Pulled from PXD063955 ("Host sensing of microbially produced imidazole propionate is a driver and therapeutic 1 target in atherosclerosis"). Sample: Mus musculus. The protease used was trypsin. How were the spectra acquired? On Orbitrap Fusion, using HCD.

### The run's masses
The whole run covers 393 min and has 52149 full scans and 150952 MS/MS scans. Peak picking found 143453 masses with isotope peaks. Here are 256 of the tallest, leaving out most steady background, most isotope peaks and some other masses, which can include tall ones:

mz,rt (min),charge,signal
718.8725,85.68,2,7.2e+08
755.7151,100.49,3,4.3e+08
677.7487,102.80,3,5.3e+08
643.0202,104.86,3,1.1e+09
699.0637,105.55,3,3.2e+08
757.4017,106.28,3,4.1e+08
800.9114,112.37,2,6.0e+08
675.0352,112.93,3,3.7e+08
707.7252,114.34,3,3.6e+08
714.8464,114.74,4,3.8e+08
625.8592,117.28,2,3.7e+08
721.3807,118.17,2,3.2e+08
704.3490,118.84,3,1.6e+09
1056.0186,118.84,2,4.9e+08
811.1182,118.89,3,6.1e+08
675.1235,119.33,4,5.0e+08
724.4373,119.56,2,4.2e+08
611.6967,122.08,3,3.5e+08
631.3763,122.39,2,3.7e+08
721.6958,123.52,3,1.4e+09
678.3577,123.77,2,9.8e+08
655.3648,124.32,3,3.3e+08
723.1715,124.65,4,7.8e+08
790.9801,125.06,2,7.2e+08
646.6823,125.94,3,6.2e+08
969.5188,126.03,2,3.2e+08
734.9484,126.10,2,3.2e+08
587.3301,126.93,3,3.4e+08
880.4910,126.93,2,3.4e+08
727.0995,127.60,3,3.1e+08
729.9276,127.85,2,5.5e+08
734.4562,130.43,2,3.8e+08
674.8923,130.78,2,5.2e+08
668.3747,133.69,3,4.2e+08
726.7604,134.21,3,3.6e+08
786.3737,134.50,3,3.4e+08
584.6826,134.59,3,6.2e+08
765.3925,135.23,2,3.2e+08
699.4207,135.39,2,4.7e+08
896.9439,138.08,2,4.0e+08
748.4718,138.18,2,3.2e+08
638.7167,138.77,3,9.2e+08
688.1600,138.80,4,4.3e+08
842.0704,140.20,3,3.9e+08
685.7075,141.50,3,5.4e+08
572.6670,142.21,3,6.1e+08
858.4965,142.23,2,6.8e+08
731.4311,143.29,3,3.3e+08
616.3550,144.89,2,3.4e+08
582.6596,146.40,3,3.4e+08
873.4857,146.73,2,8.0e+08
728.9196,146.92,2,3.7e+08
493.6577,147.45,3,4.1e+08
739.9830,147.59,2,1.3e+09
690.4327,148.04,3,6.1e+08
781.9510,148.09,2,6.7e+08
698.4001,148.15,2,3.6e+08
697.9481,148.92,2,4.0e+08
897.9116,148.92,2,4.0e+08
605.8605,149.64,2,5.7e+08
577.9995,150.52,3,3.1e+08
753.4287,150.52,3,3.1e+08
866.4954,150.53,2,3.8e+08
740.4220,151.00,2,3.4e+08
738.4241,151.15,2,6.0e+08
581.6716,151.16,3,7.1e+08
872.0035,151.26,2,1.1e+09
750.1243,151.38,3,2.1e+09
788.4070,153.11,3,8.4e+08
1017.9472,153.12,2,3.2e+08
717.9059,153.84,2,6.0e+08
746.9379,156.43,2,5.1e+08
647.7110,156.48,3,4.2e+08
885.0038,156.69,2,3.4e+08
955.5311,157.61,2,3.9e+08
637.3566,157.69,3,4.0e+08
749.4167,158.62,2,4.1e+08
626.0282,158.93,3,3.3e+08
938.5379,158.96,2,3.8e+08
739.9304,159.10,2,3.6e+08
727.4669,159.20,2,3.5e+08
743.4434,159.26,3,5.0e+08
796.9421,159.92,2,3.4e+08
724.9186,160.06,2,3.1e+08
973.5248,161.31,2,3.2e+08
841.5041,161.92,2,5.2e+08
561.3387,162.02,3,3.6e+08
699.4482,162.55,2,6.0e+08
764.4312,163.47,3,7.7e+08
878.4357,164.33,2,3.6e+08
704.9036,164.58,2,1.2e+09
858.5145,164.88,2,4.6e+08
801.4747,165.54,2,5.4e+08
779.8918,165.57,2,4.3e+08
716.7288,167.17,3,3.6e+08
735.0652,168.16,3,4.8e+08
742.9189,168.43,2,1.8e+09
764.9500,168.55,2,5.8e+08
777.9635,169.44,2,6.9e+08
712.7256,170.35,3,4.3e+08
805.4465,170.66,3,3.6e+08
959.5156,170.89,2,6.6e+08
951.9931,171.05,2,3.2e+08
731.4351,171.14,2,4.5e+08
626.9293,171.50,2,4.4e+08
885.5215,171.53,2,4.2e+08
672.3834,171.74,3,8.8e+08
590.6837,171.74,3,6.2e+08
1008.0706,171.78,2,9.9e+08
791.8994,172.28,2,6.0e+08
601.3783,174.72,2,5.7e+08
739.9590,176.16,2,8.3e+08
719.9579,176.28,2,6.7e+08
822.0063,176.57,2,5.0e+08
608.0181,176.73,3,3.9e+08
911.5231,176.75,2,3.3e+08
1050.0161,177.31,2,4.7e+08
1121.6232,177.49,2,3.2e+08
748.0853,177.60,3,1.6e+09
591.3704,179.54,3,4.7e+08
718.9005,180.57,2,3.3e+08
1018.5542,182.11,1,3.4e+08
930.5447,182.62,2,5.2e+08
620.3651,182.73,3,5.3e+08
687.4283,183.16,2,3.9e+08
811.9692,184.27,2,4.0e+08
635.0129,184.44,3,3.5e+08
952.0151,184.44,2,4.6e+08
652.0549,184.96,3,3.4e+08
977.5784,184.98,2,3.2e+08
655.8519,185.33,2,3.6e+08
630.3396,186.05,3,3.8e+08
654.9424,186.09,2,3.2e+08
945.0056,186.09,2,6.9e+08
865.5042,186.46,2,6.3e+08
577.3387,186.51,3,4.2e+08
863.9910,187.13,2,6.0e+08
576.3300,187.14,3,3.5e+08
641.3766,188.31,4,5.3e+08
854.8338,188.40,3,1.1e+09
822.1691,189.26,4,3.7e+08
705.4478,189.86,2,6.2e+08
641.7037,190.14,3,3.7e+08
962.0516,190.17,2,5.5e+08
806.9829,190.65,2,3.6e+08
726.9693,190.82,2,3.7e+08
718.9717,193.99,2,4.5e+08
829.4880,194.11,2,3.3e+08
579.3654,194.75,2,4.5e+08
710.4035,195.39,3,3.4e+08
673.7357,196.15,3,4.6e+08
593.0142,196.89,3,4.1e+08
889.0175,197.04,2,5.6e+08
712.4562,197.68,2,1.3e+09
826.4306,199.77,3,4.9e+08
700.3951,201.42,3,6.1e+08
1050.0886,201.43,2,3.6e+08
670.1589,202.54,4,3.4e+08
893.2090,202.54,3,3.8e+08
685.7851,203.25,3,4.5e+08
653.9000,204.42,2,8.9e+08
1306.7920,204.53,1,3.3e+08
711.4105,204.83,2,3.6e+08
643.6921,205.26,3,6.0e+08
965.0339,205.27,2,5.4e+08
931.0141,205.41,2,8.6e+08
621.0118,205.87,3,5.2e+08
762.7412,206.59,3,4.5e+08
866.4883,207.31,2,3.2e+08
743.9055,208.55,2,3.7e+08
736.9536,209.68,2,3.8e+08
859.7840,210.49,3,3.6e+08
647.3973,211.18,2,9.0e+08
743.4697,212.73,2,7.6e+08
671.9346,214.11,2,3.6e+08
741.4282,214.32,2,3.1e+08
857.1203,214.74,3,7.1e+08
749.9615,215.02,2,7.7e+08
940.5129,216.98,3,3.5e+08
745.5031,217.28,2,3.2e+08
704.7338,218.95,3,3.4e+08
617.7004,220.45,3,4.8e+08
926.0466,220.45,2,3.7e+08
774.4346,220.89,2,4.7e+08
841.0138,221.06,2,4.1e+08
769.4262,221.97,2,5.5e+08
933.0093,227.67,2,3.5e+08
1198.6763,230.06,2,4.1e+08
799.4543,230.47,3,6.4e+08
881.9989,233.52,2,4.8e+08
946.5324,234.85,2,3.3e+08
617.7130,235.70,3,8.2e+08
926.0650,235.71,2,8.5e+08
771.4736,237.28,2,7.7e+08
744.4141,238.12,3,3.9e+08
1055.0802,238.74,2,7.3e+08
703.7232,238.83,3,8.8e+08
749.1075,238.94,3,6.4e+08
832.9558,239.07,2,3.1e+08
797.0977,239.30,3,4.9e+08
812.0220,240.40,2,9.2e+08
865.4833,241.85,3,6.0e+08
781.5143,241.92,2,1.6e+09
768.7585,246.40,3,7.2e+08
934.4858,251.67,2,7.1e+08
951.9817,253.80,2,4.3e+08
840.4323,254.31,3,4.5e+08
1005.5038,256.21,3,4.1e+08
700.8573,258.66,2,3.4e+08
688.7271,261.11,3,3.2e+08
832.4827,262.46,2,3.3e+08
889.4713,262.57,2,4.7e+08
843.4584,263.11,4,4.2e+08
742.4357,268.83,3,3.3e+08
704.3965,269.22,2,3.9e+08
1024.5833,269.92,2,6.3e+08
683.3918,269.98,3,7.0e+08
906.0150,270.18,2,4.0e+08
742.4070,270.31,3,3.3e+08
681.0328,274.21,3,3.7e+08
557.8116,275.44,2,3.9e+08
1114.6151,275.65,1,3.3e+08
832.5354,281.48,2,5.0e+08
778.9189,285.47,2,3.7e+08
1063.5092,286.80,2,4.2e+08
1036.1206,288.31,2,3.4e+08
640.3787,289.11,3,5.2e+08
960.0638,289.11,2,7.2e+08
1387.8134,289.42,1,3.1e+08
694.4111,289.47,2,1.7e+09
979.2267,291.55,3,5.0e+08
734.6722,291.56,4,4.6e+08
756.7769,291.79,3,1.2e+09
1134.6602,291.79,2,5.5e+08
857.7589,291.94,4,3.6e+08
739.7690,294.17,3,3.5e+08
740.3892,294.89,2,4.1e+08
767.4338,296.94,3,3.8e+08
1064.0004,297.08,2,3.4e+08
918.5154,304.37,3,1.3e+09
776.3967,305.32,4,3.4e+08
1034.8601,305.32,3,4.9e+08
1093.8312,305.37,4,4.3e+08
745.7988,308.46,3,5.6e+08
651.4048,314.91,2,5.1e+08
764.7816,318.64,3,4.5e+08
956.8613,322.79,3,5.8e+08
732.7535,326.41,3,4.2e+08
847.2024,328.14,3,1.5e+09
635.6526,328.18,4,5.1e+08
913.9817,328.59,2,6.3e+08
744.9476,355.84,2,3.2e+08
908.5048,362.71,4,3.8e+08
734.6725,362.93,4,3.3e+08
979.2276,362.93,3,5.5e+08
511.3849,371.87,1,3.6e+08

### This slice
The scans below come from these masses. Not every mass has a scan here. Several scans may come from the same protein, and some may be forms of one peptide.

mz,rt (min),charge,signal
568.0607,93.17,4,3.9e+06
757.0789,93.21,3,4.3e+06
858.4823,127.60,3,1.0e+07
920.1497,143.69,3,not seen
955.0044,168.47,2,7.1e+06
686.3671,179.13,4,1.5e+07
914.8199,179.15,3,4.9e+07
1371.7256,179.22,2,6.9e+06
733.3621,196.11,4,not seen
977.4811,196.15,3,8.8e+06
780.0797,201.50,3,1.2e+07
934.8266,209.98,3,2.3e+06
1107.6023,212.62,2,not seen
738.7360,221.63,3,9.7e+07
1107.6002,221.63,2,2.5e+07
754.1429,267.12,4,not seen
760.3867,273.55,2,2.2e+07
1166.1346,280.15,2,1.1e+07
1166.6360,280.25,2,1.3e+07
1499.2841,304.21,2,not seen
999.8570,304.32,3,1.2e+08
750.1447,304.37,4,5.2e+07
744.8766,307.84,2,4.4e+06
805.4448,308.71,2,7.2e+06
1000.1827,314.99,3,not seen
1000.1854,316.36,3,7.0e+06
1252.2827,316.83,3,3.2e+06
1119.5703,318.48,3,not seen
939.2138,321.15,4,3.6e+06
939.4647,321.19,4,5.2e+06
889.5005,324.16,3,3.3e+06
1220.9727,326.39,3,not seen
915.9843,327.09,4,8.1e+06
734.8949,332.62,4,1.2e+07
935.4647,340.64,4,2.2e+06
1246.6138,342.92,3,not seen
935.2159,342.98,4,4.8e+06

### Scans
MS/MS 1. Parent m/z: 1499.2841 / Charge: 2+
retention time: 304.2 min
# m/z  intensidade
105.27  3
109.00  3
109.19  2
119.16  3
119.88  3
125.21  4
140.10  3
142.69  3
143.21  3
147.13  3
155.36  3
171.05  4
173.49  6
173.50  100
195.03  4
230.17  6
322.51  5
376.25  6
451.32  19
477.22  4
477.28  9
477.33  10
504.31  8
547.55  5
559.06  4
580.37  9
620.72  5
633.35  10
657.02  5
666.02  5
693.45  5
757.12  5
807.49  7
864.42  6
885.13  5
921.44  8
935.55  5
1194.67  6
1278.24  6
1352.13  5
Peak labels:
451.32: y1+ +K(tmtpro)
580.37: y2+ +E
693.45: y3+ +L
807.49: y4+ +N
935.55: y5+ +Q
376.25: b1+ +(tmtpro)-A
504.31: b2+ +Q
633.35: b3+ +E
864.42: b5+ +AC(cam)
921.44: b6+ +G
First choice: (tmtpro)-AQEAC(cam)GPLEMDSALSVVQNLEK(tmtpro) (very likely)
Protein: Talin-1 (Tln1, P26039)

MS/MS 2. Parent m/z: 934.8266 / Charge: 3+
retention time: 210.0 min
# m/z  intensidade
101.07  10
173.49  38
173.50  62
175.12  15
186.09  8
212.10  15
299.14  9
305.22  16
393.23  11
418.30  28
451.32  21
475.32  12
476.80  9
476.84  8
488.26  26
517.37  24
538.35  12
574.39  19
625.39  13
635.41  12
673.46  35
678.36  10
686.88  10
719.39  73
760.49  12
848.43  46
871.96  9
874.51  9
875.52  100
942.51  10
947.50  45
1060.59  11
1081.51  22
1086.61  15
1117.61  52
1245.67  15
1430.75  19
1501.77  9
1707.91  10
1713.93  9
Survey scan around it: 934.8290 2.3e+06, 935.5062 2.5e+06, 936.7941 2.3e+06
Peak labels:
175.12: y1+ +R
393.23: y3+ +FA
719.39: y6+ +PTQ
848.43: y7+ +E
947.50: y8+ +V
1060.59: y9+ +L
1117.61: y10+ +G
1245.67: y11+ +Q
1430.75: y13+ +GQ
418.30: b1+ +(tmtpro)-L
517.37: b2+ +V
574.39: b3+ +G
673.46: b4+ +V
760.49: b5+ +S
875.52: b6+ +D
1086.61: b8+ +PN
678.36: y12-H2O++
186.09: int. GQ
212.10: int. PN
299.14: int. PNS
101.07: imm(Q)
305.22: whole tag
First choice: (tmtpro)-LVGVSDPNSQAGQQGLVEPTQFAR (near certain)
Protein: Talin-1 (Tln1, P26039)

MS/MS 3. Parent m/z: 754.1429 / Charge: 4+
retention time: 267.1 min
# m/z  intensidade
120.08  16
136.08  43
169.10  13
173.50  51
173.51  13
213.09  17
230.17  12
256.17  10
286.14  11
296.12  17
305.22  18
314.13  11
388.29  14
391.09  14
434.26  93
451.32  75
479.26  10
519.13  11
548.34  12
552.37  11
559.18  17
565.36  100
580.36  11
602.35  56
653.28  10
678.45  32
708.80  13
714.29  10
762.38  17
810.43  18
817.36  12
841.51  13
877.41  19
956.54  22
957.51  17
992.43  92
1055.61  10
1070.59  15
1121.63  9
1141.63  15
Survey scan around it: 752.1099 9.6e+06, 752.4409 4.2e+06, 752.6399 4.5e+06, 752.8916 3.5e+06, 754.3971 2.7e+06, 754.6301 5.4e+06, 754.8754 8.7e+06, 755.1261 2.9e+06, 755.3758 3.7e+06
Peak labels:
451.32: y1+ +K(tmtpro)
580.36: y2+ +E
602.35: y8-NH3++
305.22: whole tag
First choice: (tmtpro)-AQEAC(cam)GPLEM(ox)DSALSVVQNLEK(tmtpro) (toss-up)
Protein: Talin-1 (Tln1, P26039), if the peptide is right

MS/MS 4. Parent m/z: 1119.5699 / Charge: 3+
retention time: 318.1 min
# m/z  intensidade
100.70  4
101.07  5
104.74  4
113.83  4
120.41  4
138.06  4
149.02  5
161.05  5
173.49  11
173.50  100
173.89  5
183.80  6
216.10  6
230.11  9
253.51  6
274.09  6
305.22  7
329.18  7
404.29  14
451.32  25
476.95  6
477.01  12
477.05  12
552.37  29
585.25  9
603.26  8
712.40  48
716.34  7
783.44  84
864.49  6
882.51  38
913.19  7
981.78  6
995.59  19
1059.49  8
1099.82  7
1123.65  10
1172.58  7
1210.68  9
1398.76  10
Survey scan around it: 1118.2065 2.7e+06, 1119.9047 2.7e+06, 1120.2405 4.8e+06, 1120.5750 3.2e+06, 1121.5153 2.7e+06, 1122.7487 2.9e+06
Peak labels:
451.32: y1+ +K(tmtpro)
552.37: y2+ +T
712.40: y3+ +C(cam)
783.44: y4+ +A
882.51: y5+ +V
995.59: y6+ +L
1123.65: y7+ +Q
1210.68: y8+ +S
1398.76: y10+ +ST
603.26: b6+
1059.49: b10+
1172.58: b11+ +I
864.49: y5-H2O+
585.25: b6-H2O+
216.10: int. SQ
230.11: int. QT
329.18: int. TQV
101.07: imm(Q)
305.22: whole tag
First choice: TEDSGLQTQVIAAATQC(cam)ALSTSQLVAC(cam)TK(tmtpro) (very likely)
Protein: Talin-1 (Tln1, P26039)

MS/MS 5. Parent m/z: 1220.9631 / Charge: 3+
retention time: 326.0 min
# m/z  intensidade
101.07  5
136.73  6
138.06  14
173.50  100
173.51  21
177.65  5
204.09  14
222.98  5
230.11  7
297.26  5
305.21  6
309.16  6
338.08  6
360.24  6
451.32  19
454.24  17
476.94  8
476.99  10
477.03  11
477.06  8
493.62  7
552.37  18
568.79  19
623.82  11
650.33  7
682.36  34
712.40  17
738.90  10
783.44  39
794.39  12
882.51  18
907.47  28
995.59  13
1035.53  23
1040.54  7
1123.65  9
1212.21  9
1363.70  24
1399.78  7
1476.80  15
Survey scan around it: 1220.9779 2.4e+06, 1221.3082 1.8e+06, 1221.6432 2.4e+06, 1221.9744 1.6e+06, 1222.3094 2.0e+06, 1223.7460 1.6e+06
Relative to scan 4, the neutral mass is about 304.18 Da heavier. Recurring here: that scan's y1+, y2+, y3+, y4+, y5+, y6+ and y7+. Shifted by that mass: scan 4's b10+ to 1363.70, b11+ to 1476.80.
Peak labels:
451.32: y1+ +K(tmtpro)
552.37: y2+ +T
712.40: y3+ +C(cam)
783.44: y4+ +A
882.51: y5+ +V
995.59: y6+ +L
1123.65: y7+ +Q
650.33: b3+ +(tmtpro)-TED
794.39: b5+ +SG
907.47: b6+ +L
1035.53: b7+ +Q
1363.70: b10+ +TQV
1476.80: b11+ +I
230.11: int. QT
101.07: imm(Q)
305.21: whole tag
First choice: (tmtpro)-TEDSGLQTQVIAAATQC(cam)ALSTSQLVAC(cam)TK(tmtpro) (very likely)
Protein: Talin-1 (Tln1, P26039)

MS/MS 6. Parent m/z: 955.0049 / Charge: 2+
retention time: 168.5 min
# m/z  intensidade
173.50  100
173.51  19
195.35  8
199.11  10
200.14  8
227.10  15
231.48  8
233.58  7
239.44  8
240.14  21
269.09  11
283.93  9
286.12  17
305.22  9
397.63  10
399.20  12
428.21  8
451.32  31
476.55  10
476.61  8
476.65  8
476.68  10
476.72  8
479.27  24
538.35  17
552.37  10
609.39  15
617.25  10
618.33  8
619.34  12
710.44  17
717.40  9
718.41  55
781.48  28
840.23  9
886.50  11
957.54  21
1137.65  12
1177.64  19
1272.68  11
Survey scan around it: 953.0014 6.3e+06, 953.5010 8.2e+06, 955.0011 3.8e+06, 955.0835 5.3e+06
Peak labels:
451.32: y1+ +K(tmtpro)
538.35: y2+ +S
609.39: y3+ +A
710.44: y4+ +T
781.48: y5+ +A
1137.65: y9+
286.12: b3+ +NGN
399.20: b4+ +L
269.09: b3-NH3+
305.22: whole tag
First choice: NGNLPEFGDAIATASK(tmtpro) (near certain)
Protein: Talin-1 (Tln1, P26039)

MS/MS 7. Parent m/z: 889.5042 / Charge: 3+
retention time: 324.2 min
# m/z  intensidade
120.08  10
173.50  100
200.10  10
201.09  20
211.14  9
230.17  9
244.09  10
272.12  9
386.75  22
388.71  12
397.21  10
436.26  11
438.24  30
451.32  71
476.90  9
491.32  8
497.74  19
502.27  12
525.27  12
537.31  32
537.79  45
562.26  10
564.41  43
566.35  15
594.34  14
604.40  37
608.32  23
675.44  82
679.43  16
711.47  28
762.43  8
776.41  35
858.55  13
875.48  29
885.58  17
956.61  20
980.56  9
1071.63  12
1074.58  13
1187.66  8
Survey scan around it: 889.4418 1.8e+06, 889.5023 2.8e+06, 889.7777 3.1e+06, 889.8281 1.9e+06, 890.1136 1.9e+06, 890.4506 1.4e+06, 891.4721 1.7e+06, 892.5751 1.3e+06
Peak labels:
451.32: y1+ +K(tmtpro)
566.35: y2+ +D
679.43: y3+ +L
980.56: y6+ +SDV
608.32: b3+ +(tmtpro)-TSD
776.41: b5+ +PA
875.48: b6+ +V
1074.58: b8+ +QA
1187.66: b9+ +I
First choice: (tmtpro)-TSDPAVQAIVLDTASDVLDK(tmtpro) (very likely)
Protein: Talin-1 (Tln1, P26039)

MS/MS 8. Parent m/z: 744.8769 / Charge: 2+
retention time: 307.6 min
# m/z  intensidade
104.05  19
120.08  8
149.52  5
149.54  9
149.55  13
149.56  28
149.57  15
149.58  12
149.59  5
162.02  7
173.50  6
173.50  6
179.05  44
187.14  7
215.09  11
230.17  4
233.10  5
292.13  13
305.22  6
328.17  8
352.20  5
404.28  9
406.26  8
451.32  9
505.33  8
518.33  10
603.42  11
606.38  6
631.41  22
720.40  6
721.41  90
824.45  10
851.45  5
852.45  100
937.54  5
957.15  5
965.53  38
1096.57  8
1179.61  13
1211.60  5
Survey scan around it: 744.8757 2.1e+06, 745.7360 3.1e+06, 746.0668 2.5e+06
Peak labels:
179.05: y1+ +C(cam)
292.13: y2+ +I
406.26: b1+ +(tmtpro)-T
505.33: b2+ +V
606.38: b3+ +T
721.41: b4+ +D
852.45: b5+ +M
965.53: b6+ +L
1096.57: b7+ +M
1179.61: b8-H2O+
824.45: a5+
937.54: a6+
215.09: int. MT-H2O
233.10: int. MT
104.05: imm(M)
305.22: whole tag
First choice: (tmtpro)-TVTDMLMTIC(cam) (near certain)
Protein: Talin-1 (Tln1, P26039)

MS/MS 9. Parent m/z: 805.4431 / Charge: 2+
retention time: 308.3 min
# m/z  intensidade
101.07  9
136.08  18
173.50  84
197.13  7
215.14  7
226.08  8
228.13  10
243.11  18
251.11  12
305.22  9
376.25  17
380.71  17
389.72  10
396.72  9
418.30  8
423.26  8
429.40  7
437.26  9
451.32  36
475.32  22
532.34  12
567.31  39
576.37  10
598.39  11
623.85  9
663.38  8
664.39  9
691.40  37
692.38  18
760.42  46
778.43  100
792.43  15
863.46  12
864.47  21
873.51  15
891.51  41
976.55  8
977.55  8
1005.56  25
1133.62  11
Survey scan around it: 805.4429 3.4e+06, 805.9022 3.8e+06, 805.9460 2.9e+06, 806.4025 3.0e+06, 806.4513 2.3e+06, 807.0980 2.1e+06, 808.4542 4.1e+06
Peak labels:
251.11: y2+ +TM
376.25: b1+ +(tmtpro)-A
475.32: b2+ +V
576.37: b3+ +T
691.40: b4+ +D
778.43: b5+ +S
891.51: b6+ +I
1005.56: b7+ +N
1133.62: b8+ +Q
760.42: b5-H2O+
873.51: b6-H2O+
197.13: int. IT-H2O
215.14: int. IT
228.13: int. IN
243.11: int. NQ
101.07: imm(Q)
305.22: whole tag
First choice: (tmtpro)-AVTDSINQLITM (near certain)
Protein: Talin-1 (Tln1, P26039)

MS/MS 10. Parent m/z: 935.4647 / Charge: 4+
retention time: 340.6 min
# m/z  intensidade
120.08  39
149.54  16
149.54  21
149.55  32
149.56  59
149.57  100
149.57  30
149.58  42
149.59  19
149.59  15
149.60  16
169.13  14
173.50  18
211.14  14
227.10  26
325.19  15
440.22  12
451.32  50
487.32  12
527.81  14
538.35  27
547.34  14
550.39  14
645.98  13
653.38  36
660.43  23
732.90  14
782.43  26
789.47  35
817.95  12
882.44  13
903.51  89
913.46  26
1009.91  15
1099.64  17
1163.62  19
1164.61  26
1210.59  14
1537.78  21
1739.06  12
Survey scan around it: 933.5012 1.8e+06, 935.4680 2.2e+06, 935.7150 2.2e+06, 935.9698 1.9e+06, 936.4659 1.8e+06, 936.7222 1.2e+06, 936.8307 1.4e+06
Peak labels:
451.32: y1+ +K(tmtpro)
538.35: y2+ +S
653.38: y3+ +N(deam)
782.43: y4+ +E
913.46: y5+ +M
547.34: b2+ +(tmtpro)-EL
660.43: b3+ +L
789.47: b4+ +E
903.51: b5+ +N
1099.64: b7+ +PV
325.19: int. PVQ
440.22: int. ENPV
120.08: imm(F)
First choice: (tmtpro)-ELLENPVQPINDMSYFGC(cam)LDSVMEN(deam)SK(tmtpro) (very likely)
Protein: Talin-1 (Tln1, P26039)

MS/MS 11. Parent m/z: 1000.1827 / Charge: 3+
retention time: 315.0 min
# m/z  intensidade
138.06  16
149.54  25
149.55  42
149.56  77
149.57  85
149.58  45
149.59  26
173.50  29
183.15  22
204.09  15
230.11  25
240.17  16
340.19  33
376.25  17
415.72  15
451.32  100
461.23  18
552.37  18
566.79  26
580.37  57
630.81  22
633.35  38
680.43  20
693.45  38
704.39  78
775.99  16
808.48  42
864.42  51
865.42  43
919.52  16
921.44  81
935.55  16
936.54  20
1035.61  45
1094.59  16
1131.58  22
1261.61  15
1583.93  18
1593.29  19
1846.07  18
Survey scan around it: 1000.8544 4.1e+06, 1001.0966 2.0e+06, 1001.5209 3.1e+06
Against scan 1, the neutral mass is about 0.97 Da heavier. Shared peaks include scan 1's b1+, b3+, b5+, b6+, y1+, y2+ and y3+. Moved by the same mass: scan 1's y4+ to 808.48, y5+ to 936.54.
Peak labels:
451.32: y1+ +K(tmtpro)
580.37: y2+ +E
693.45: y3+ +L
808.48: y4+ +N(deam)
936.54: y5+ +Q
1035.61: y6+ +V
376.25: b1+ +(tmtpro)-A
633.35: b3+ +QE
704.39: b4+ +A
864.42: b5+ +C(cam)
921.44: b6+ +G
1131.58: b8+ +PL
340.19: int. PLE
First choice: (tmtpro)-AQEAC(cam)GPLEMDSALSVVQN(deam)LEK(tmtpro) (near certain)
Protein: Talin-1 (Tln1, P26039)

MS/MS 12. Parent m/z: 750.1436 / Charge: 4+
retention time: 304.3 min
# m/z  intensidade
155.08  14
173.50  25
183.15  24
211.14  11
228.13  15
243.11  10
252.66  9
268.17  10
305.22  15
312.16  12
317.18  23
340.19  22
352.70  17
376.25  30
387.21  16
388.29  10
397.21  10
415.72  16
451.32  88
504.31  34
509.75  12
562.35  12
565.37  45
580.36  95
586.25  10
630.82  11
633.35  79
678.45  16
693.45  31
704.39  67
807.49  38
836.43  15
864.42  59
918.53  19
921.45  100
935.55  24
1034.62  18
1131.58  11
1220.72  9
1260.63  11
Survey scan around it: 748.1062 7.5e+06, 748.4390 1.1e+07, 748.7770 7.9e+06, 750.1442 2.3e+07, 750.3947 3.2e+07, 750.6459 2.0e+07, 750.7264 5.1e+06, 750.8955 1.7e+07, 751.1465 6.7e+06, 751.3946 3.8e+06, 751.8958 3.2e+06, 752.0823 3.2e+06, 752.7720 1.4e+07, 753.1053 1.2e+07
The same neutral mass as scan 1, in a different charge state and at about the same time. The peaks in common include that scan's b3+, b5+, b6+, y1+, y2+, y3+, y4+ and y5+.
Peak labels:
451.32: y1+ +K(tmtpro)
580.36: y2+ +E
693.45: y3+ +L
807.49: y4+ +N
935.55: y5+ +Q
1034.62: y6+ +V
1220.72: y8+ +SV
376.25: b1+ +(tmtpro)-A
504.31: b2+ +Q
633.35: b3+ +E
704.39: b4+ +A
864.42: b5+ +C(cam)
921.45: b6+ +G
1131.58: b8+ +PL
1260.63: b9+ +E
562.35: y2-H2O+
918.53: y5-NH3+
836.43: a5+
155.08: int. GP
183.15: int. PL-CO
211.14: int. PL
228.13: int. VQ
243.11: int. QN
268.17: int. GPL
340.19: int. PLE
397.21: int. GPLE
586.25: int. PLEMD
305.22: whole tag
First choice: (tmtpro)-AQEAC(cam)GPLEMDSALSVVQNLEK(tmtpro) (near certain)
Protein: Talin-1 (Tln1, P26039)

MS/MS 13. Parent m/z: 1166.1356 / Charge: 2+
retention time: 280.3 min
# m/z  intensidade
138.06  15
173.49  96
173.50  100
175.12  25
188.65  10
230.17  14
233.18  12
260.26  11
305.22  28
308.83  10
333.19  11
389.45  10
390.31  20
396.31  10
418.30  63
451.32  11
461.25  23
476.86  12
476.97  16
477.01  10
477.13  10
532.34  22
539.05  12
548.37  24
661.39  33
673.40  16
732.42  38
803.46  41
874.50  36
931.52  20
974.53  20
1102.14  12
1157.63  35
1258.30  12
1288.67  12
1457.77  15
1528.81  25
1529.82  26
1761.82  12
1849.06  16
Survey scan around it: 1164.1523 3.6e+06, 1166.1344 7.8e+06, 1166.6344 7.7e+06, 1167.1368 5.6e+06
Peak labels:
175.12: y1+ +R
333.19: y3+ +AS
461.25: y4+ +Q
673.40: y6+ +LV
974.53: y9+ +ATE
1457.77: y14+
1528.81: y15+ +A
418.30: b1+ +(tmtpro)-L
532.34: b2+ +N
661.39: b3+ +E
732.42: b4+ +A
803.46: b5+ +A
874.50: b6+ +A
931.52: b7+ +G
1529.82: b13+
390.31: a1+
1157.63: parent-NH3++
305.22: whole tag
First choice: (tmtpro)-LNEAAAGLNQAATELVQASR (near certain)
Protein: Talin-1 (Tln1, P26039)

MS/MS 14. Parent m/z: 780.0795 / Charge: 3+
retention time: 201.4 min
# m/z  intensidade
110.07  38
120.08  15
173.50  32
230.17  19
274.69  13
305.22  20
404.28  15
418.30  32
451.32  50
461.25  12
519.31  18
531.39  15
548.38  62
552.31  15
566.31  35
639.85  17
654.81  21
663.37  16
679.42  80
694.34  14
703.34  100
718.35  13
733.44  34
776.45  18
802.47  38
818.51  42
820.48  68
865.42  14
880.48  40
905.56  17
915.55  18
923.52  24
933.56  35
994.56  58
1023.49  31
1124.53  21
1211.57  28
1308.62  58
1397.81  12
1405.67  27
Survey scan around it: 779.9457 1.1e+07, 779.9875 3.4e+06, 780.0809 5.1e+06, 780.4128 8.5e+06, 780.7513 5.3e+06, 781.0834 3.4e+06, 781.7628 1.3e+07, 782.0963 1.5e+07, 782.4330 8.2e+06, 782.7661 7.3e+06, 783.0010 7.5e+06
Peak labels:
461.25: y4+
718.35: y6+ +QE
865.42: y7+ +F
1023.49: y9+ +GT
1124.53: y10+ +T
1211.57: y11+ +S
1308.62: y12+ +P
654.81: y12++
1405.67: y13+ +P
703.34: y13++
418.30: b1+ +(tmtpro)-L
531.39: b2+ +L
733.44: b4+ +SD
820.48: b5+ +S
933.56: b6+ +L
694.34: y13-H2O++
802.47: b5-H2O+
915.55: b6-H2O+
905.56: a6+
120.08: imm(F)
305.22: whole tag
First choice: (tmtpro)-LLSDSLPPSTGTFQEAQSR (near certain)
Protein: Talin-1 (Tln1, P26039)

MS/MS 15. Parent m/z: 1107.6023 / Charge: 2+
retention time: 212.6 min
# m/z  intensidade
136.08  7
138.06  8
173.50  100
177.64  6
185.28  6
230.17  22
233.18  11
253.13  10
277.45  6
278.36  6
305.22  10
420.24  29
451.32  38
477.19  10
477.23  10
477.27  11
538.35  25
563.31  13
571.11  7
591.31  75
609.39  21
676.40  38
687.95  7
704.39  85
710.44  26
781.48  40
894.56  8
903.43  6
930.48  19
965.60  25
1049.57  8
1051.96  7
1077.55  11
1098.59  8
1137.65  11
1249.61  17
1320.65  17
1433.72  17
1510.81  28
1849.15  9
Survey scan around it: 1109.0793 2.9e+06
Compared with scan 6, the neutral mass is about 305.19 Da heavier. The peaks in common include scan 6's y1+, y2+, y3+, y4+, y5+ and y9+. Moved by the same mass: scan 6's b3+ to 591.31, b4+ to 704.39.
Peak labels:
451.32: y1+ +K(tmtpro)
538.35: y2+ +S
609.39: y3+ +A
710.44: y4+ +T
781.48: y5+ +A
894.56: y6+ +I
965.60: y7+ +A
1137.65: y9+ +GD
1510.81: y12+ +PEF
420.24: b1+ +(tmtpro)-N(deam)
477.27: b2+ +G
591.31: b3+ +N
704.39: b4+ +L
930.48: b6+ +PE
1077.55: b7+ +F
1249.61: b9+ +GD
1320.65: b10+ +A
1433.72: b11+ +I
563.31: a3+
676.40: a4+
1049.57: a7+
1098.59: parent-H2O++
305.22: whole tag
First choice: (tmtpro)-N(deam)GNLPEFGDAIATASK(tmtpro) (near certain)
Protein: Talin-1 (Tln1, P26039)

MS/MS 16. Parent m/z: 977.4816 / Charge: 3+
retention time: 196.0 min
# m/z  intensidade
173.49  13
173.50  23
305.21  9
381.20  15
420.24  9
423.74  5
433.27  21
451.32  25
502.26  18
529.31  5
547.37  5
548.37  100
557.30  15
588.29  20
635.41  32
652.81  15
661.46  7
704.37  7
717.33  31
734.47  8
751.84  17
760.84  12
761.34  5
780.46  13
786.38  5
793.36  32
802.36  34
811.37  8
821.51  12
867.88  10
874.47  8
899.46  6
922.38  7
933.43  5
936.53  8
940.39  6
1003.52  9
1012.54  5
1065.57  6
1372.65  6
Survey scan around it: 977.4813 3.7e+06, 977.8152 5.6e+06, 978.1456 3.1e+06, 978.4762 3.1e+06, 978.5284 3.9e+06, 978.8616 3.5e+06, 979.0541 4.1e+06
Peak labels:
451.32: y1+ +K(tmtpro)
548.37: y2+ +P
635.41: y3+ +S
734.47: y4+ +V
821.51: y5+ +S
936.53: y6+ +D
1065.57: y7+ +E
420.24: b1+ +(tmtpro)-D
557.30: b2+ +H
704.37: b3+ +F
381.20: b4++ +G
874.47: b5+ +L
1003.52: b6+ +E
502.26: b6++
588.29: b8++ +GD
652.81: b9++ +E
717.33: b10++ +E
760.84: b11++ +S
811.37: b12++ +T
933.43: b14++ +ML
751.84: b11-H2O++
802.36: b12-H2O++
867.88: b13-H2O++
529.31: a2+
305.21: whole tag
First choice: (tmtpro)-DHFGLEGDEESTMLEDSVSPK(tmtpro) (near certain)
Protein: Talin-1 (Tln1, P26039)

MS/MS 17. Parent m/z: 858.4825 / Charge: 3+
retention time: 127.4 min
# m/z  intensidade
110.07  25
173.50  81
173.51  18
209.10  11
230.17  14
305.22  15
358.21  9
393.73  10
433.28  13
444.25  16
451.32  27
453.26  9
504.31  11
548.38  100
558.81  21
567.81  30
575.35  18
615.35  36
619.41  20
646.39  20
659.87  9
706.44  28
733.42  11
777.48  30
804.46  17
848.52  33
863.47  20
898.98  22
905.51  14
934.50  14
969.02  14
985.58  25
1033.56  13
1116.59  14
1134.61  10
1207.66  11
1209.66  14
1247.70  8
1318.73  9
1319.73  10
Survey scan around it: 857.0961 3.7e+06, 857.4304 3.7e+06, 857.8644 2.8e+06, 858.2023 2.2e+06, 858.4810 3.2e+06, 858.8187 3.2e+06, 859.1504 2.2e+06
Peak labels:
451.32: y1+ +K(tmtpro)
548.38: y2+ +P
619.41: y3+ +A
706.44: y4+ +S
777.48: y5+ +A
848.52: y6+ +A
985.58: y7+ +H
433.28: b1+ +(tmtpro)-Q
504.31: b2+ +A
575.35: b3+ +A
646.39: b4+ +A
733.42: b5+ +S
804.46: b6+ +A
905.51: b7+ +T
1033.56: b8+ +Q
1134.61: b9+ +T
1247.70: b10+ +I
1318.73: b11+ +A
863.47: b15++
898.98: b16++ +A
934.50: b17++ +A
1116.59: b9-H2O+
969.02: b18-H2O++
209.10: int. HA
110.07: imm(H)
305.22: whole tag
1319.73: b11+ iso1
First choice: (tmtpro)-QAAASATQTIAAAQHAASAPK(tmtpro) (near certain)
Protein: Talin-1 (Tln1, P26039)

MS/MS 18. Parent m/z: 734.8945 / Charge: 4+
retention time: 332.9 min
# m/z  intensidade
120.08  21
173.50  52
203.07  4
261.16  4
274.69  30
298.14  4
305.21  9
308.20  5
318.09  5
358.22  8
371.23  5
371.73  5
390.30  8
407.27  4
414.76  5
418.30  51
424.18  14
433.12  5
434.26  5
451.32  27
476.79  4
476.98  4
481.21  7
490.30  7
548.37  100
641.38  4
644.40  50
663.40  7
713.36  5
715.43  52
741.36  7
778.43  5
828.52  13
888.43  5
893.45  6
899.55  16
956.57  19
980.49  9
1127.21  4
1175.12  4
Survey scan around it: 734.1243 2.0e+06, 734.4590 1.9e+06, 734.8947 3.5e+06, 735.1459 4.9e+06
Peak labels:
451.32: y1+ +K(tmtpro)
548.37: y2+ +P
274.69: y2++
663.40: y3+ +D
778.43: y4+ +D
893.45: y5+ +D
980.49: y6+ +S
418.30: b1+ +(tmtpro)-I
644.40: b3+ +PE
715.43: b4+ +A
828.52: b5+ +L
899.55: b6+ +A
956.57: b7+ +G
390.30: a1+
203.07: int. SD
261.16: int. LF
298.14: int. PEA
318.09: int. SDD
424.18: int. PPND
433.12: int. SDDD
120.08: imm(F)
305.21: whole tag
First choice: (tmtpro)-IPEALAGPPNDFGLFLSDDDPK(tmtpro) (near certain)
Protein: Talin-1 (Tln1, P26039)

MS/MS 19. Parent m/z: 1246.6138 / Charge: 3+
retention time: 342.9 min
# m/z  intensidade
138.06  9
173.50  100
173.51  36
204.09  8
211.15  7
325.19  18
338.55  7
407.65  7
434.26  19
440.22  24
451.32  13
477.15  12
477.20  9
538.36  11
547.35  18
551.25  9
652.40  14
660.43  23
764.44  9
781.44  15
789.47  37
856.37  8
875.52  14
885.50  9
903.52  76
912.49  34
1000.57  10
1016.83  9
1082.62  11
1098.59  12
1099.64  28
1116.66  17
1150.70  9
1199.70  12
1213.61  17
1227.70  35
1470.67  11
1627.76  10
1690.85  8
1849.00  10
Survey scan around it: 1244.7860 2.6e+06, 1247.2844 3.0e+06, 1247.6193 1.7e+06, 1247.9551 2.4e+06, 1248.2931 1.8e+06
Relative to scan 10, this peptide measures about 1.01 Da lighter. Recurring here: scan 10's b2+, b3+, b4+, b5+, b7+, y1+ and y2+.
Peak labels:
451.32: y1+ +K(tmtpro)
538.36: y2+ +S
652.40: y3+ +N
781.44: y4+ +E
912.49: y5+ +M
1098.59: y7+ +SV
1213.61: y8+ +D
434.26: b1+ +(tmtpro)-E
547.35: b2+ +L
660.43: b3+ +L
789.47: b4+ +E
903.52: b5+ +N
1000.57: b6+ +P
1099.64: b7+ +V
1227.70: b8+ +Q
885.50: b5-H2O+
1082.62: b7-NH3+
875.52: a5+
1199.70: a8+
211.15: int. PI
325.19: int. PVQ
440.22: int. ENPV
First choice: (tmtpro)-ELLENPVQPINDMSYFGC(cam)LDSVMENSK(tmtpro) (near certain)
Protein: Talin-1 (Tln1, P26039)

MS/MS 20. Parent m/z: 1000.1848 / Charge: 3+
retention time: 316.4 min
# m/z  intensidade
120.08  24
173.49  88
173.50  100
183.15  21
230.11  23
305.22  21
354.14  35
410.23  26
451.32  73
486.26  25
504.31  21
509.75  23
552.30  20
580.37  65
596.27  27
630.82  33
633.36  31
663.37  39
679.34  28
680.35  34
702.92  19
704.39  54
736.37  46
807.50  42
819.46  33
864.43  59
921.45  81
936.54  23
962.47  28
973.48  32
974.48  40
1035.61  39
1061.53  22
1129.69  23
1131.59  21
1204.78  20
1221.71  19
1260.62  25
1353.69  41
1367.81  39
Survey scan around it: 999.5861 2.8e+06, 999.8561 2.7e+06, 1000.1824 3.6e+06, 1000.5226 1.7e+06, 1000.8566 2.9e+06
The same precursor as scan 11. A modification may sit on another residue here, which would move the fragments between the two sites. Recurring here: that scan's b4+, b5+, b6+, b8+, y1+, y2+, y5+ and y6+.
Peak labels:
451.32: y1+ +K(tmtpro)
580.37: y2+ +E
807.50: y4+ +NL
936.54: y5+ +Q(deam)
1035.61: y6+ +V
1221.71: y8+ +SV
504.31: b2+ +(tmtpro)-AQ
633.36: b3+ +E
704.39: b4+ +A
864.43: b5+ +C(cam)
921.45: b6+ +G
1131.59: b8+ +PL
1260.62: b9+ +E
305.22: whole tag
First choice: (tmtpro)-AQEAC(cam)GPLEMDSALSVVQ(deam)NLEK(tmtpro) (near certain)
Protein: Talin-1 (Tln1, P26039)

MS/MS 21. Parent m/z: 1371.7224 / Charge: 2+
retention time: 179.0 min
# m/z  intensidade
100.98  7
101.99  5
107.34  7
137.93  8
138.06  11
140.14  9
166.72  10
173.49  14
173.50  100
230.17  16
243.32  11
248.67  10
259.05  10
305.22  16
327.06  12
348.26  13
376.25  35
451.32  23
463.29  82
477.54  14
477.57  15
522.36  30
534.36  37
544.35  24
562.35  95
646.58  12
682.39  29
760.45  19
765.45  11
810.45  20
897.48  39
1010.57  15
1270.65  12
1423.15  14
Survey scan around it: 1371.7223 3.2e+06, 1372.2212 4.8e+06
Peak labels:
451.32: y1+ +K(tmtpro)
522.36: y2+ +A
682.39: y3+ +C(cam)
810.45: y4+ +Q
897.48: y5+ +S
1010.57: y6+ +L
376.25: b1+ +(tmtpro)-A
463.29: b2+ +S
562.35: b3+ +V
760.45: b5+ +PT
544.35: b3-H2O+
348.26: a1+
534.36: a3+
305.22: whole tag
First choice: (tmtpro)-ASVPTIQDQASAMQLSQC(cam)AK(tmtpro) (near certain)
Protein: Talin-1 (Tln1, P26039)

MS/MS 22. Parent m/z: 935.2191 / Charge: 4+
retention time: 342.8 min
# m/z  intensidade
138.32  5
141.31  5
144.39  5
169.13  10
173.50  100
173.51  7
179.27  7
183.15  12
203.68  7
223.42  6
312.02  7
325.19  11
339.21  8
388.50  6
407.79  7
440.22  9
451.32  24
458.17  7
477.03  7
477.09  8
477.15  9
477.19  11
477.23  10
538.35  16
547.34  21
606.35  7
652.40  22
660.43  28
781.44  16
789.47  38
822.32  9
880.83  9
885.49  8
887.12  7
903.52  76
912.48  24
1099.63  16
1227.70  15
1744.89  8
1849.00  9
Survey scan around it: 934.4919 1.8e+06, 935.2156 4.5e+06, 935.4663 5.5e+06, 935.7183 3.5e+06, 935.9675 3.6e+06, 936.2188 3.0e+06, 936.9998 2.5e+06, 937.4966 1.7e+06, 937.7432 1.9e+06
The same neutral mass as scan 19, in a different charge state and at about the same time. Recurring here: scan 19's b5+, b7+, b8+, y1+, y2+, y3+, y4+ and y5+.
Peak labels:
451.32: y1+ +K(tmtpro)
538.35: y2+ +S
652.40: y3+ +N
781.44: y4+ +E
912.48: y5+ +M
547.34: b2+ +(tmtpro)-EL
660.43: b3+ +L
789.47: b4+ +E
903.52: b5+ +N
1099.63: b7+ +PV
1227.70: b8+ +Q
325.19: int. PVQ
339.21: int. QPI
440.22: int. ENPV
First choice: (tmtpro)-ELLENPVQPINDMSYFGC(cam)LDSVMENSK(tmtpro) (very likely)
Protein: Talin-1 (Tln1, P26039)

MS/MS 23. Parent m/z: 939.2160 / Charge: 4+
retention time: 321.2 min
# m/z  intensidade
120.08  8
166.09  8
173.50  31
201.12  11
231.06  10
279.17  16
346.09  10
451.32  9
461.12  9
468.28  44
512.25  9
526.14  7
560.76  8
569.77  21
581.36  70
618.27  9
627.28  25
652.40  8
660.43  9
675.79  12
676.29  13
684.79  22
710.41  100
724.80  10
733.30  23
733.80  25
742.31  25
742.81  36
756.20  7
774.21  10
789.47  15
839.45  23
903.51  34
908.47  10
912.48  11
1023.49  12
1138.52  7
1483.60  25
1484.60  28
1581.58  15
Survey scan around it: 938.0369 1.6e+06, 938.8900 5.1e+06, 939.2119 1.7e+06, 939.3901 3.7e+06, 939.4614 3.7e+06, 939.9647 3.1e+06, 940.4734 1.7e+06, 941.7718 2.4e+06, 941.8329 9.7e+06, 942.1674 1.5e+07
Compared with scan 22, the neutral mass is about 15.99 Da heavier. The peaks in common include scan 22's b3+, b4+, b5+, y1+, y3+ and y5+.
Peak labels:
451.32: y1+ +K(tmtpro)
652.40: y3+ +NS
912.48: y5+ +ME
660.43: b3+ +(tmtpro)-ELL
789.47: b4+ +E
903.51: b5+ +N
120.08: imm(F)
First choice: (tmtpro)-ELLENPVQPINDM(ox)SYFGC(cam)LDSVMENSK(tmtpro) (toss-up); alternatively (tmtpro)-ELLENPVQPINDMSYFGC(cam)LDSVM(ox)ENSK(tmtpro) (long shot)
Protein: Talin-1 (Tln1, P26039), if the peptide is right

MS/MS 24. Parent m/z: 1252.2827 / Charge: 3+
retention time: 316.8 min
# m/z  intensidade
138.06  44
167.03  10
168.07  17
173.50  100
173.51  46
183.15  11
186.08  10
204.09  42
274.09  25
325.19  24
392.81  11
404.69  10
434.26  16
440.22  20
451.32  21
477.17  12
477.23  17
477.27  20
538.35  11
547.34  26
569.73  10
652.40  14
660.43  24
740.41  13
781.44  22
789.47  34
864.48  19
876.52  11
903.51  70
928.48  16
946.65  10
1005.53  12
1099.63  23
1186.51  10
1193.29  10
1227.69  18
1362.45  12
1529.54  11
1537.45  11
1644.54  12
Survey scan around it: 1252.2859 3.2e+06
Peak labels:
451.32: y1+ +K(tmtpro)
538.35: y2+ +S
652.40: y3+ +N
781.44: y4+ +E
928.48: y5+ +M(ox)
434.26: b1+ +(tmtpro)-E
547.34: b2+ +L
660.43: b3+ +L
789.47: b4+ +E
903.51: b5+ +N
1099.63: b7+ +PV
1227.69: b8+ +Q
864.48: y5-CH4SO+
325.19: int. PVQ
440.22: int. ENPV
First choice: (tmtpro)-ELLENPVQPINDMSYFGC(cam)LDSVM(ox)ENSK(tmtpro) isolated at M+1 (likely); alternatively (tmtpro)-ELLENPVQPIN(deam)DMSYFGC(cam)LDSVM(ox)ENSK(tmtpro) (long shot)
Protein: Talin-1 (Tln1, P26039)

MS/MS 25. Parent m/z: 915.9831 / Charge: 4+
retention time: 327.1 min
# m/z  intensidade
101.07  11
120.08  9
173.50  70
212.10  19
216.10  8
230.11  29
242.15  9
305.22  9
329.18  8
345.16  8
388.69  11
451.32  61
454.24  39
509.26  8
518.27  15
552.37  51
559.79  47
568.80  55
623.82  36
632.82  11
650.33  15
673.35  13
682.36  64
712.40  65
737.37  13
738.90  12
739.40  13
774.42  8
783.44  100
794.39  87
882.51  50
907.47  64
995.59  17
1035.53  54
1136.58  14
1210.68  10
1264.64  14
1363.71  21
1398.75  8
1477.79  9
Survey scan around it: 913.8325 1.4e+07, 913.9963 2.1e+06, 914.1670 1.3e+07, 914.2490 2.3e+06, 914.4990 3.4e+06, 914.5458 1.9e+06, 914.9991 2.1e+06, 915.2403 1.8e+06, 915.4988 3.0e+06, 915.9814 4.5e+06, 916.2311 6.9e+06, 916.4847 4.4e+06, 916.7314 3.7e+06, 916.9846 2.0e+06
Same neutral mass as scan 5, in a different charge state. Recurring here: that scan's b7+, b10+, y1+, y2+, y3+, y4+, y5+ and y6+.
Peak labels:
451.32: y1+ +K(tmtpro)
552.37: y2+ +T
712.40: y3+ +C(cam)
783.44: y4+ +A
882.51: y5+ +V
995.59: y6+ +L
1210.68: y8+ +SQ
650.33: b3+ +(tmtpro)-TED
737.37: b4+ +S
794.39: b5+ +G
907.47: b6+ +L
1035.53: b7+ +Q
1136.58: b8+ +T
1264.64: b9+ +Q
1363.71: b10+ +V
212.10: int. QT-H2O
216.10: int. SQ
230.11: int. QT
242.15: int. LQ
329.18: int. TQV
345.16: int. C(cam)AL
101.07: imm(Q)
305.22: whole tag
First choice: (tmtpro)-TEDSGLQTQVIAAATQC(cam)ALSTSQLVAC(cam)TK(tmtpro) (near certain)
Protein: Talin-1 (Tln1, P26039)

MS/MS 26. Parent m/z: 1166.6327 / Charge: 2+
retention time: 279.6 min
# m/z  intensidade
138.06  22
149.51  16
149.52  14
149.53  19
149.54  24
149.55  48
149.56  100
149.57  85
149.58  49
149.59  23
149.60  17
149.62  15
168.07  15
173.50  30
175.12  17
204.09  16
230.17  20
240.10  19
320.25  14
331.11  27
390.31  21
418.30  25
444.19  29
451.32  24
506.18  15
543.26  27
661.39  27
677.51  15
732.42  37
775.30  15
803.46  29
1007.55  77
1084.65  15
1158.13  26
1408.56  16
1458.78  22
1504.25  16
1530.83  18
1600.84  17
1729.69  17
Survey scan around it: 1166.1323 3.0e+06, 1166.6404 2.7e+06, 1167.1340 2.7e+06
Peak labels:
175.12: y1+ +R
1458.78: y14+
1600.84: y16+ +AA
418.30: b1+ +(tmtpro)-L
661.39: b3+ +NE
732.42: b4+ +A
803.46: b5+ +A
1530.83: b13+
390.31: a1+
1158.13: parent-NH3++
First choice: (tmtpro)-LNEAAAGLNQ(deam)AATELVQASR (long shot); alternatively (tmtpro)-LNEAAAGLNQAATELVQASR isolated at M+1 (long shot); alternatively (tmtpro)-LNEAAAGLNQAATELVQ(deam)ASR (long shot); alternatively (tmtpro)-LNEAAAGLN(deam)QAATELVQASR (long shot)
Protein: Talin-1 (Tln1, P26039), if the peptide is right

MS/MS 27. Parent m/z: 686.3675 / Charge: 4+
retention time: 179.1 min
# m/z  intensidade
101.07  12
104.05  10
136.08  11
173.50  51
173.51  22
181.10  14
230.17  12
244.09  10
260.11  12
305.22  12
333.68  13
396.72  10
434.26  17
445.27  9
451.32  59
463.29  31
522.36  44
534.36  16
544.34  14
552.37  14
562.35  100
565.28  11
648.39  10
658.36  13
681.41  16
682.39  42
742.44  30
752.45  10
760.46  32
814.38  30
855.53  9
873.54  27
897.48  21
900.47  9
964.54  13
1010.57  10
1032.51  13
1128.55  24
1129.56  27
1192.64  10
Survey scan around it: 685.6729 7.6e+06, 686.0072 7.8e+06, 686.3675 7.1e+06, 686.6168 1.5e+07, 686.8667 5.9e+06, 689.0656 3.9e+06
Same neutral mass as scan 21, at another charge and at about the same time. Recurring here: that scan's b2+, b3+, b5+, y1+, y2+, y3+, y5+ and y6+.
Peak labels:
451.32: y1+ +K(tmtpro)
522.36: y2+ +A
682.39: y3+ +C(cam)
897.48: y5+ +SQ
1010.57: y6+ +L
463.29: b2+ +(tmtpro)-AS
562.35: b3+ +V
760.46: b5+ +PT
873.54: b6+ +I
445.27: b2-H2O+
544.34: b3-H2O+
742.44: b5-H2O+
855.53: b6-H2O+
534.36: a3+
244.09: int. QD
260.11: int. MQ
101.07: imm(Q)
104.05: imm(M)
305.22: whole tag
First choice: (tmtpro)-ASVPTIQDQASAMQLSQC(cam)AK(tmtpro) (very likely)
Protein: Talin-1 (Tln1, P26039)

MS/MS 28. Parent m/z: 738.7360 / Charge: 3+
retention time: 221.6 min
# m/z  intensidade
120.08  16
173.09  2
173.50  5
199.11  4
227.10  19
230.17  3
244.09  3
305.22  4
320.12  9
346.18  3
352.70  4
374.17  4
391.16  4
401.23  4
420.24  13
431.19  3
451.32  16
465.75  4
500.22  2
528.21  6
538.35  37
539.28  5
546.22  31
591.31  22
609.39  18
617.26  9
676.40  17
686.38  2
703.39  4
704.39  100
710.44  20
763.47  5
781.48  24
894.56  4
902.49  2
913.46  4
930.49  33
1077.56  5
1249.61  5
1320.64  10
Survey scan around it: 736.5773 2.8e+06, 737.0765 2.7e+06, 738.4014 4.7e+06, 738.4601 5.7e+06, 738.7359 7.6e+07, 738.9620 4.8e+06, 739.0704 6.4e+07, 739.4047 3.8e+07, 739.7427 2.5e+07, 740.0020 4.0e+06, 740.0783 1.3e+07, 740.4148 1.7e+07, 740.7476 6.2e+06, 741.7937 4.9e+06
The same neutral mass as scan 15, in a different charge state, but 9 min later. Recurring here: scan 15's b9+, b10+, y1+, y2+, y3+, y4+, y5+ and y6+.
Peak labels:
451.32: y1+ +K(tmtpro)
538.35: y2+ +S
609.39: y3+ +A
710.44: y4+ +T
781.48: y5+ +A
894.56: y6+ +I
420.24: b1+ +(tmtpro)-N(deam)
591.31: b3+ +GN
704.39: b4+ +L
930.49: b6+ +PE
1077.56: b7+ +F
1249.61: b9+ +GD
1320.64: b10+ +A
763.47: y5-H2O+
686.38: b4-H2O+
913.46: b6-NH3+
676.40: a4+
902.49: a6+
173.09: int. AT
199.11: int. PE-CO
227.10: int. PE
244.09: int. GDA
320.12: int. FGD
374.17: int. PEF
391.16: int. FGDA
431.19: int. PEFG
546.22: int. PEFGD
617.26: int. PEFGDA
120.08: imm(F)
305.22: whole tag
First choice: (tmtpro)-N(deam)GNLPEFGDAIATASK(tmtpro) (near certain)
Protein: Talin-1 (Tln1, P26039)

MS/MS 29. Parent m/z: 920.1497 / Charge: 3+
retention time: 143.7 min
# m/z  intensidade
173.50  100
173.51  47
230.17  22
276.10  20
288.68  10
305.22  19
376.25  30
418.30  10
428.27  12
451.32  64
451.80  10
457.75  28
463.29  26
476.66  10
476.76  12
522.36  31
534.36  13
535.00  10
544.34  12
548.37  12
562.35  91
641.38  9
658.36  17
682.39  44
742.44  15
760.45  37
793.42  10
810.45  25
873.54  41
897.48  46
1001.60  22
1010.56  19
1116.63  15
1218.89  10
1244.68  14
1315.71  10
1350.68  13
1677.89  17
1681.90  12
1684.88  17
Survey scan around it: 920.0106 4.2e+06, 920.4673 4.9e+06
Against scan 27, this peptide measures about 15.99 Da heavier. Shared peaks include scan 27's b3+, b5+, b6+, y1+, y2+, y3+, y5+ and y6+.
Peak labels:
451.32: y1+ +K(tmtpro)
522.36: y2+ +A
682.39: y3+ +C(cam)
810.45: y4+ +Q
897.48: y5+ +S
1010.56: y6+ +L
376.25: b1+ +(tmtpro)-A
463.29: b2+ +S
562.35: b3+ +V
760.45: b5+ +PT
873.54: b6+ +I
1001.60: b7+ +Q
1116.63: b8+ +D
1244.68: b9+ +Q
1315.71: b10+ +A
793.42: y4-NH3+
544.34: b3-H2O+
742.44: b5-H2O+
1684.88: b14-CH4SO+
534.36: a3+
276.10: int. M(ox)Q
305.22: whole tag
First choice: (tmtpro)-ASVPTIQDQASAM(ox)QLSQC(cam)AK(tmtpro) (near certain)
Protein: Talin-1 (Tln1, P26039)

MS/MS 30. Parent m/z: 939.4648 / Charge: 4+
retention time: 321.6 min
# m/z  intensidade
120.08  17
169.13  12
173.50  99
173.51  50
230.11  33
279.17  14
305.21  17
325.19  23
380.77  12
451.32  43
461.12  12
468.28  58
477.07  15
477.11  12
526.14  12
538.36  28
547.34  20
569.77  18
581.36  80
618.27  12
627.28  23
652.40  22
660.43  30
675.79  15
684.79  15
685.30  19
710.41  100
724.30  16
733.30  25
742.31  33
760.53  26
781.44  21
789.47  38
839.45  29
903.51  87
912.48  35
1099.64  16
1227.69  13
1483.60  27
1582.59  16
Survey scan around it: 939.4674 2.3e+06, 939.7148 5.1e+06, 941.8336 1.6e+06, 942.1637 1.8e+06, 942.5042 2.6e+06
Peak labels:
451.32: y1+ +K(tmtpro)
538.36: y2+ +S
652.40: y3+ +N
781.44: y4+ +E
912.48: y5+ +M
547.34: b2+ +(tmtpro)-EL
660.43: b3+ +L
789.47: b4+ +E
903.51: b5+ +N
1099.64: b7+ +PV
1227.69: b8+ +Q
325.19: int. PVQ
120.08: imm(F)
305.21: whole tag
First choice: (tmtpro)-ELLENPVQPINDM(ox)SYFGC(cam)LDSVMENSK(tmtpro) isolated at M+1 (likely); alternatively (tmtpro)-ELLENPVQP(ox)INDMSYFGC(cam)LDSVMENSK(tmtpro) isolated at M+1 (long shot)
Protein: Talin-1 (Tln1, P26039)

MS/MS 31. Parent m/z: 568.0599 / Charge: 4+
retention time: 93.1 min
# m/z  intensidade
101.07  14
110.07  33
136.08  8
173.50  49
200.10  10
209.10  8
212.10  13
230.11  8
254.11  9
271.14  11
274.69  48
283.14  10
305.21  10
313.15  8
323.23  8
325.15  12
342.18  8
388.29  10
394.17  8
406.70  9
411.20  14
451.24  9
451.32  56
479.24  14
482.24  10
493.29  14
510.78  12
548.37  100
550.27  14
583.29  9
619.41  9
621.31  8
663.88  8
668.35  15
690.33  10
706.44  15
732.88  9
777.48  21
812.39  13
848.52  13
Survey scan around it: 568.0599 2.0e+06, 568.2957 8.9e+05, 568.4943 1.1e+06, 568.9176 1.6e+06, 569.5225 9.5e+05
Relative to scan 17, the neutral mass is about 304.22 Da lighter. Recurring here: scan 17's y1+, y2+, y3+, y4+, y5+ and y6+. Moved by the same mass: scan 17's b2+ to 200.10, b3+ to 271.14, b4+ to 342.18.
Peak labels:
451.32: y1+ +K(tmtpro)
548.37: y2+ +P
274.69: y2++
619.41: y3+ +A
706.44: y4+ +S
777.48: y5+ +A
848.52: y6+ +A
493.29: y7++ +H
663.88: y11++
200.10: b2+ +QA
271.14: b3+ +A
342.18: b4+ +A
254.11: b3-NH3+
325.15: b4-NH3+
411.20: b5-H2O+
482.24: b6-H2O+
583.29: b7-H2O+
812.39: b9-H2O+
101.07: a1+
209.10: int. HA
212.10: int. TQ-H2O
230.11: int. TQ
110.07: imm(H)
305.21: whole tag
First choice: QAAASATQTIAAAQHAASAPK(tmtpro) (near certain)
Protein: Talin-1 (Tln1, P26039)

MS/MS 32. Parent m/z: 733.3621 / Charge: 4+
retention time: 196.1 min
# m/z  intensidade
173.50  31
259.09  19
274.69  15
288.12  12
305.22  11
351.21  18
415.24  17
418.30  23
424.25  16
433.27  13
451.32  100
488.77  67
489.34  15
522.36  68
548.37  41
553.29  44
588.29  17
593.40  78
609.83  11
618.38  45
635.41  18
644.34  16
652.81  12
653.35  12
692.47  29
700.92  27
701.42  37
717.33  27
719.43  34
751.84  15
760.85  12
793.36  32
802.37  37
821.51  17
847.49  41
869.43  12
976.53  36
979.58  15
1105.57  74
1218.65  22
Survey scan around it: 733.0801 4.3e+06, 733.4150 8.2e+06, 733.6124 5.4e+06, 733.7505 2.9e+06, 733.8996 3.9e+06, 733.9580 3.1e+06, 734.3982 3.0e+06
Same neutral mass as scan 16, in a different charge state and at about the same time. Shared peaks include that scan's b8++, b9++, b10++, b11++, y1+, y2+, y3+ and y5+.
Peak labels:
451.32: y1+ +K(tmtpro)
548.37: y2+ +P
274.69: y2++
635.41: y3+ +S
821.51: y5+ +SV
588.29: b8++
652.81: b9++ +E
717.33: b10++ +E
760.85: b11++ +S
618.38: y3-NH3+
869.43: y13-H2O++
751.84: b11-H2O++
802.37: b12-H2O++
305.22: whole tag
First choice: (tmtpro)-DHFGLEGDEESTMLEDSVSPK(tmtpro) (very likely)
Protein: Talin-1 (Tln1, P26039)
Probably mixed in: (tmtpro)-LAETQEEISAEVAAK(tmtpro) (3+, m/z 733.08): b2+ 489.34, y2+ 522.36, y3+ 593.40, y4+ 692.47, b4+ 719.43, b5+ 847.49, b6+ 976.53, y7+ 979.58, b7+ 1105.57, b8+ 1218.65

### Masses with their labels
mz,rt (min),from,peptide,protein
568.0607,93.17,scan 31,QAAASATQTIAAAQHAASAPK(tmtpro),Tln1
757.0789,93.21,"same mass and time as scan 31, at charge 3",QAAASATQTIAAAQHAASAPK(tmtpro),Tln1
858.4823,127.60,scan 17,(tmtpro)-QAAASATQTIAAAQHAASAPK(tmtpro),Tln1
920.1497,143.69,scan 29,(tmtpro)-ASVPTIQDQASAM(ox)QLSQC(cam)AK(tmtpro),Tln1
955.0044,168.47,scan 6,NGNLPEFGDAIATASK(tmtpro),Tln1
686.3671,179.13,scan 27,(tmtpro)-ASVPTIQDQASAMQLSQC(cam)AK(tmtpro),Tln1
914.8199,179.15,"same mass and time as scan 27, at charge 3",(tmtpro)-ASVPTIQDQASAMQLSQC(cam)AK(tmtpro),Tln1
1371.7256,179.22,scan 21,(tmtpro)-ASVPTIQDQASAMQLSQC(cam)AK(tmtpro),Tln1
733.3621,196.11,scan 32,(tmtpro)-DHFGLEGDEESTMLEDSVSPK(tmtpro),Tln1
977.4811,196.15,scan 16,(tmtpro)-DHFGLEGDEESTMLEDSVSPK(tmtpro),Tln1
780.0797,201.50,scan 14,(tmtpro)-LLSDSLPPSTGTFQEAQSR,Tln1
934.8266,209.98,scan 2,(tmtpro)-LVGVSDPNSQAGQQGLVEPTQFAR,Tln1
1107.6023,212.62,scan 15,(tmtpro)-N(deam)GNLPEFGDAIATASK(tmtpro),Tln1
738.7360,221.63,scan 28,(tmtpro)-N(deam)GNLPEFGDAIATASK(tmtpro),Tln1
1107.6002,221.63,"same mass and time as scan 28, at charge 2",(tmtpro)-N(deam)GNLPEFGDAIATASK(tmtpro),Tln1
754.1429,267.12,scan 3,(tmtpro)-AQEAC(cam)GPLEM(ox)DSALSVVQNLEK(tmtpro) (uncertain),"Tln1, if the peptide is right"
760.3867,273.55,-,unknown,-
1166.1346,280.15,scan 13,(tmtpro)-LNEAAAGLNQAATELVQASR,Tln1
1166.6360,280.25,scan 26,(tmtpro)-LNEAAAGLNQ(deam)AATELVQASR (only a guess),"Tln1, if the peptide is right"
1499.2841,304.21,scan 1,(tmtpro)-AQEAC(cam)GPLEMDSALSVVQNLEK(tmtpro),Tln1
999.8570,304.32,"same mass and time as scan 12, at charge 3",(tmtpro)-AQEAC(cam)GPLEMDSALSVVQNLEK(tmtpro),Tln1
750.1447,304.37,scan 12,(tmtpro)-AQEAC(cam)GPLEMDSALSVVQNLEK(tmtpro),Tln1
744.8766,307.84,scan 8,(tmtpro)-TVTDMLMTIC(cam),Tln1
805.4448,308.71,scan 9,(tmtpro)-AVTDSINQLITM,Tln1
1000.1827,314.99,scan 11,(tmtpro)-AQEAC(cam)GPLEMDSALSVVQN(deam)LEK(tmtpro),Tln1
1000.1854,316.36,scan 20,(tmtpro)-AQEAC(cam)GPLEMDSALSVVQ(deam)NLEK(tmtpro),Tln1
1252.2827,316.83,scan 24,(tmtpro)-ELLENPVQPINDMSYFGC(cam)LDSVM(ox)ENSK(tmtpro) isolated at M+1 (uncertain),Tln1
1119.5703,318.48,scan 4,TEDSGLQTQVIAAATQC(cam)ALSTSQLVAC(cam)TK(tmtpro),Tln1
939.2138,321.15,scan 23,(tmtpro)-ELLENPVQPINDM(ox)SYFGC(cam)LDSVMENSK(tmtpro) (uncertain),"Tln1, if the peptide is right"
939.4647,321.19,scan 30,(tmtpro)-ELLENPVQPINDM(ox)SYFGC(cam)LDSVMENSK(tmtpro) isolated at M+1 (site uncertain),Tln1
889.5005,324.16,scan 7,(tmtpro)-TSDPAVQAIVLDTASDVLDK(tmtpro),Tln1
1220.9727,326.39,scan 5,(tmtpro)-TEDSGLQTQVIAAATQC(cam)ALSTSQLVAC(cam)TK(tmtpro),Tln1
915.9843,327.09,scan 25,(tmtpro)-TEDSGLQTQVIAAATQC(cam)ALSTSQLVAC(cam)TK(tmtpro),Tln1
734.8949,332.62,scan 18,(tmtpro)-IPEALAGPPNDFGLFLSDDDPK(tmtpro),Tln1
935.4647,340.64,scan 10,(tmtpro)-ELLENPVQPINDMSYFGC(cam)LDSVMEN(deam)SK(tmtpro),Tln1
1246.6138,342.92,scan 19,(tmtpro)-ELLENPVQPINDMSYFGC(cam)LDSVMENSK(tmtpro),Tln1
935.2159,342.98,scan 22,(tmtpro)-ELLENPVQPINDMSYFGC(cam)LDSVMENSK(tmtpro),Tln1

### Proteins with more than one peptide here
- Scans 1, 2, 4, 5, 6, 7, 8, 9, 10, 11, 12, 13, 14, 15, 16, 17, 18, 19, 20, 21, 22, 24, 25, 27, 28, 29, 30, 31 and 32: 14 peptides of Talin-1 (Tln1, P26039). These scans cover residues 36-57, 107-116, 407-427, 693-721, 923-943, 1006-1025, 1041-1062, 1142-1161, 1223-1261, 1341-1352, 1375-1401, 1416-1431 and 1446-1469 of its 2541 residues. Scans 3, 23 and 26 may belong here too.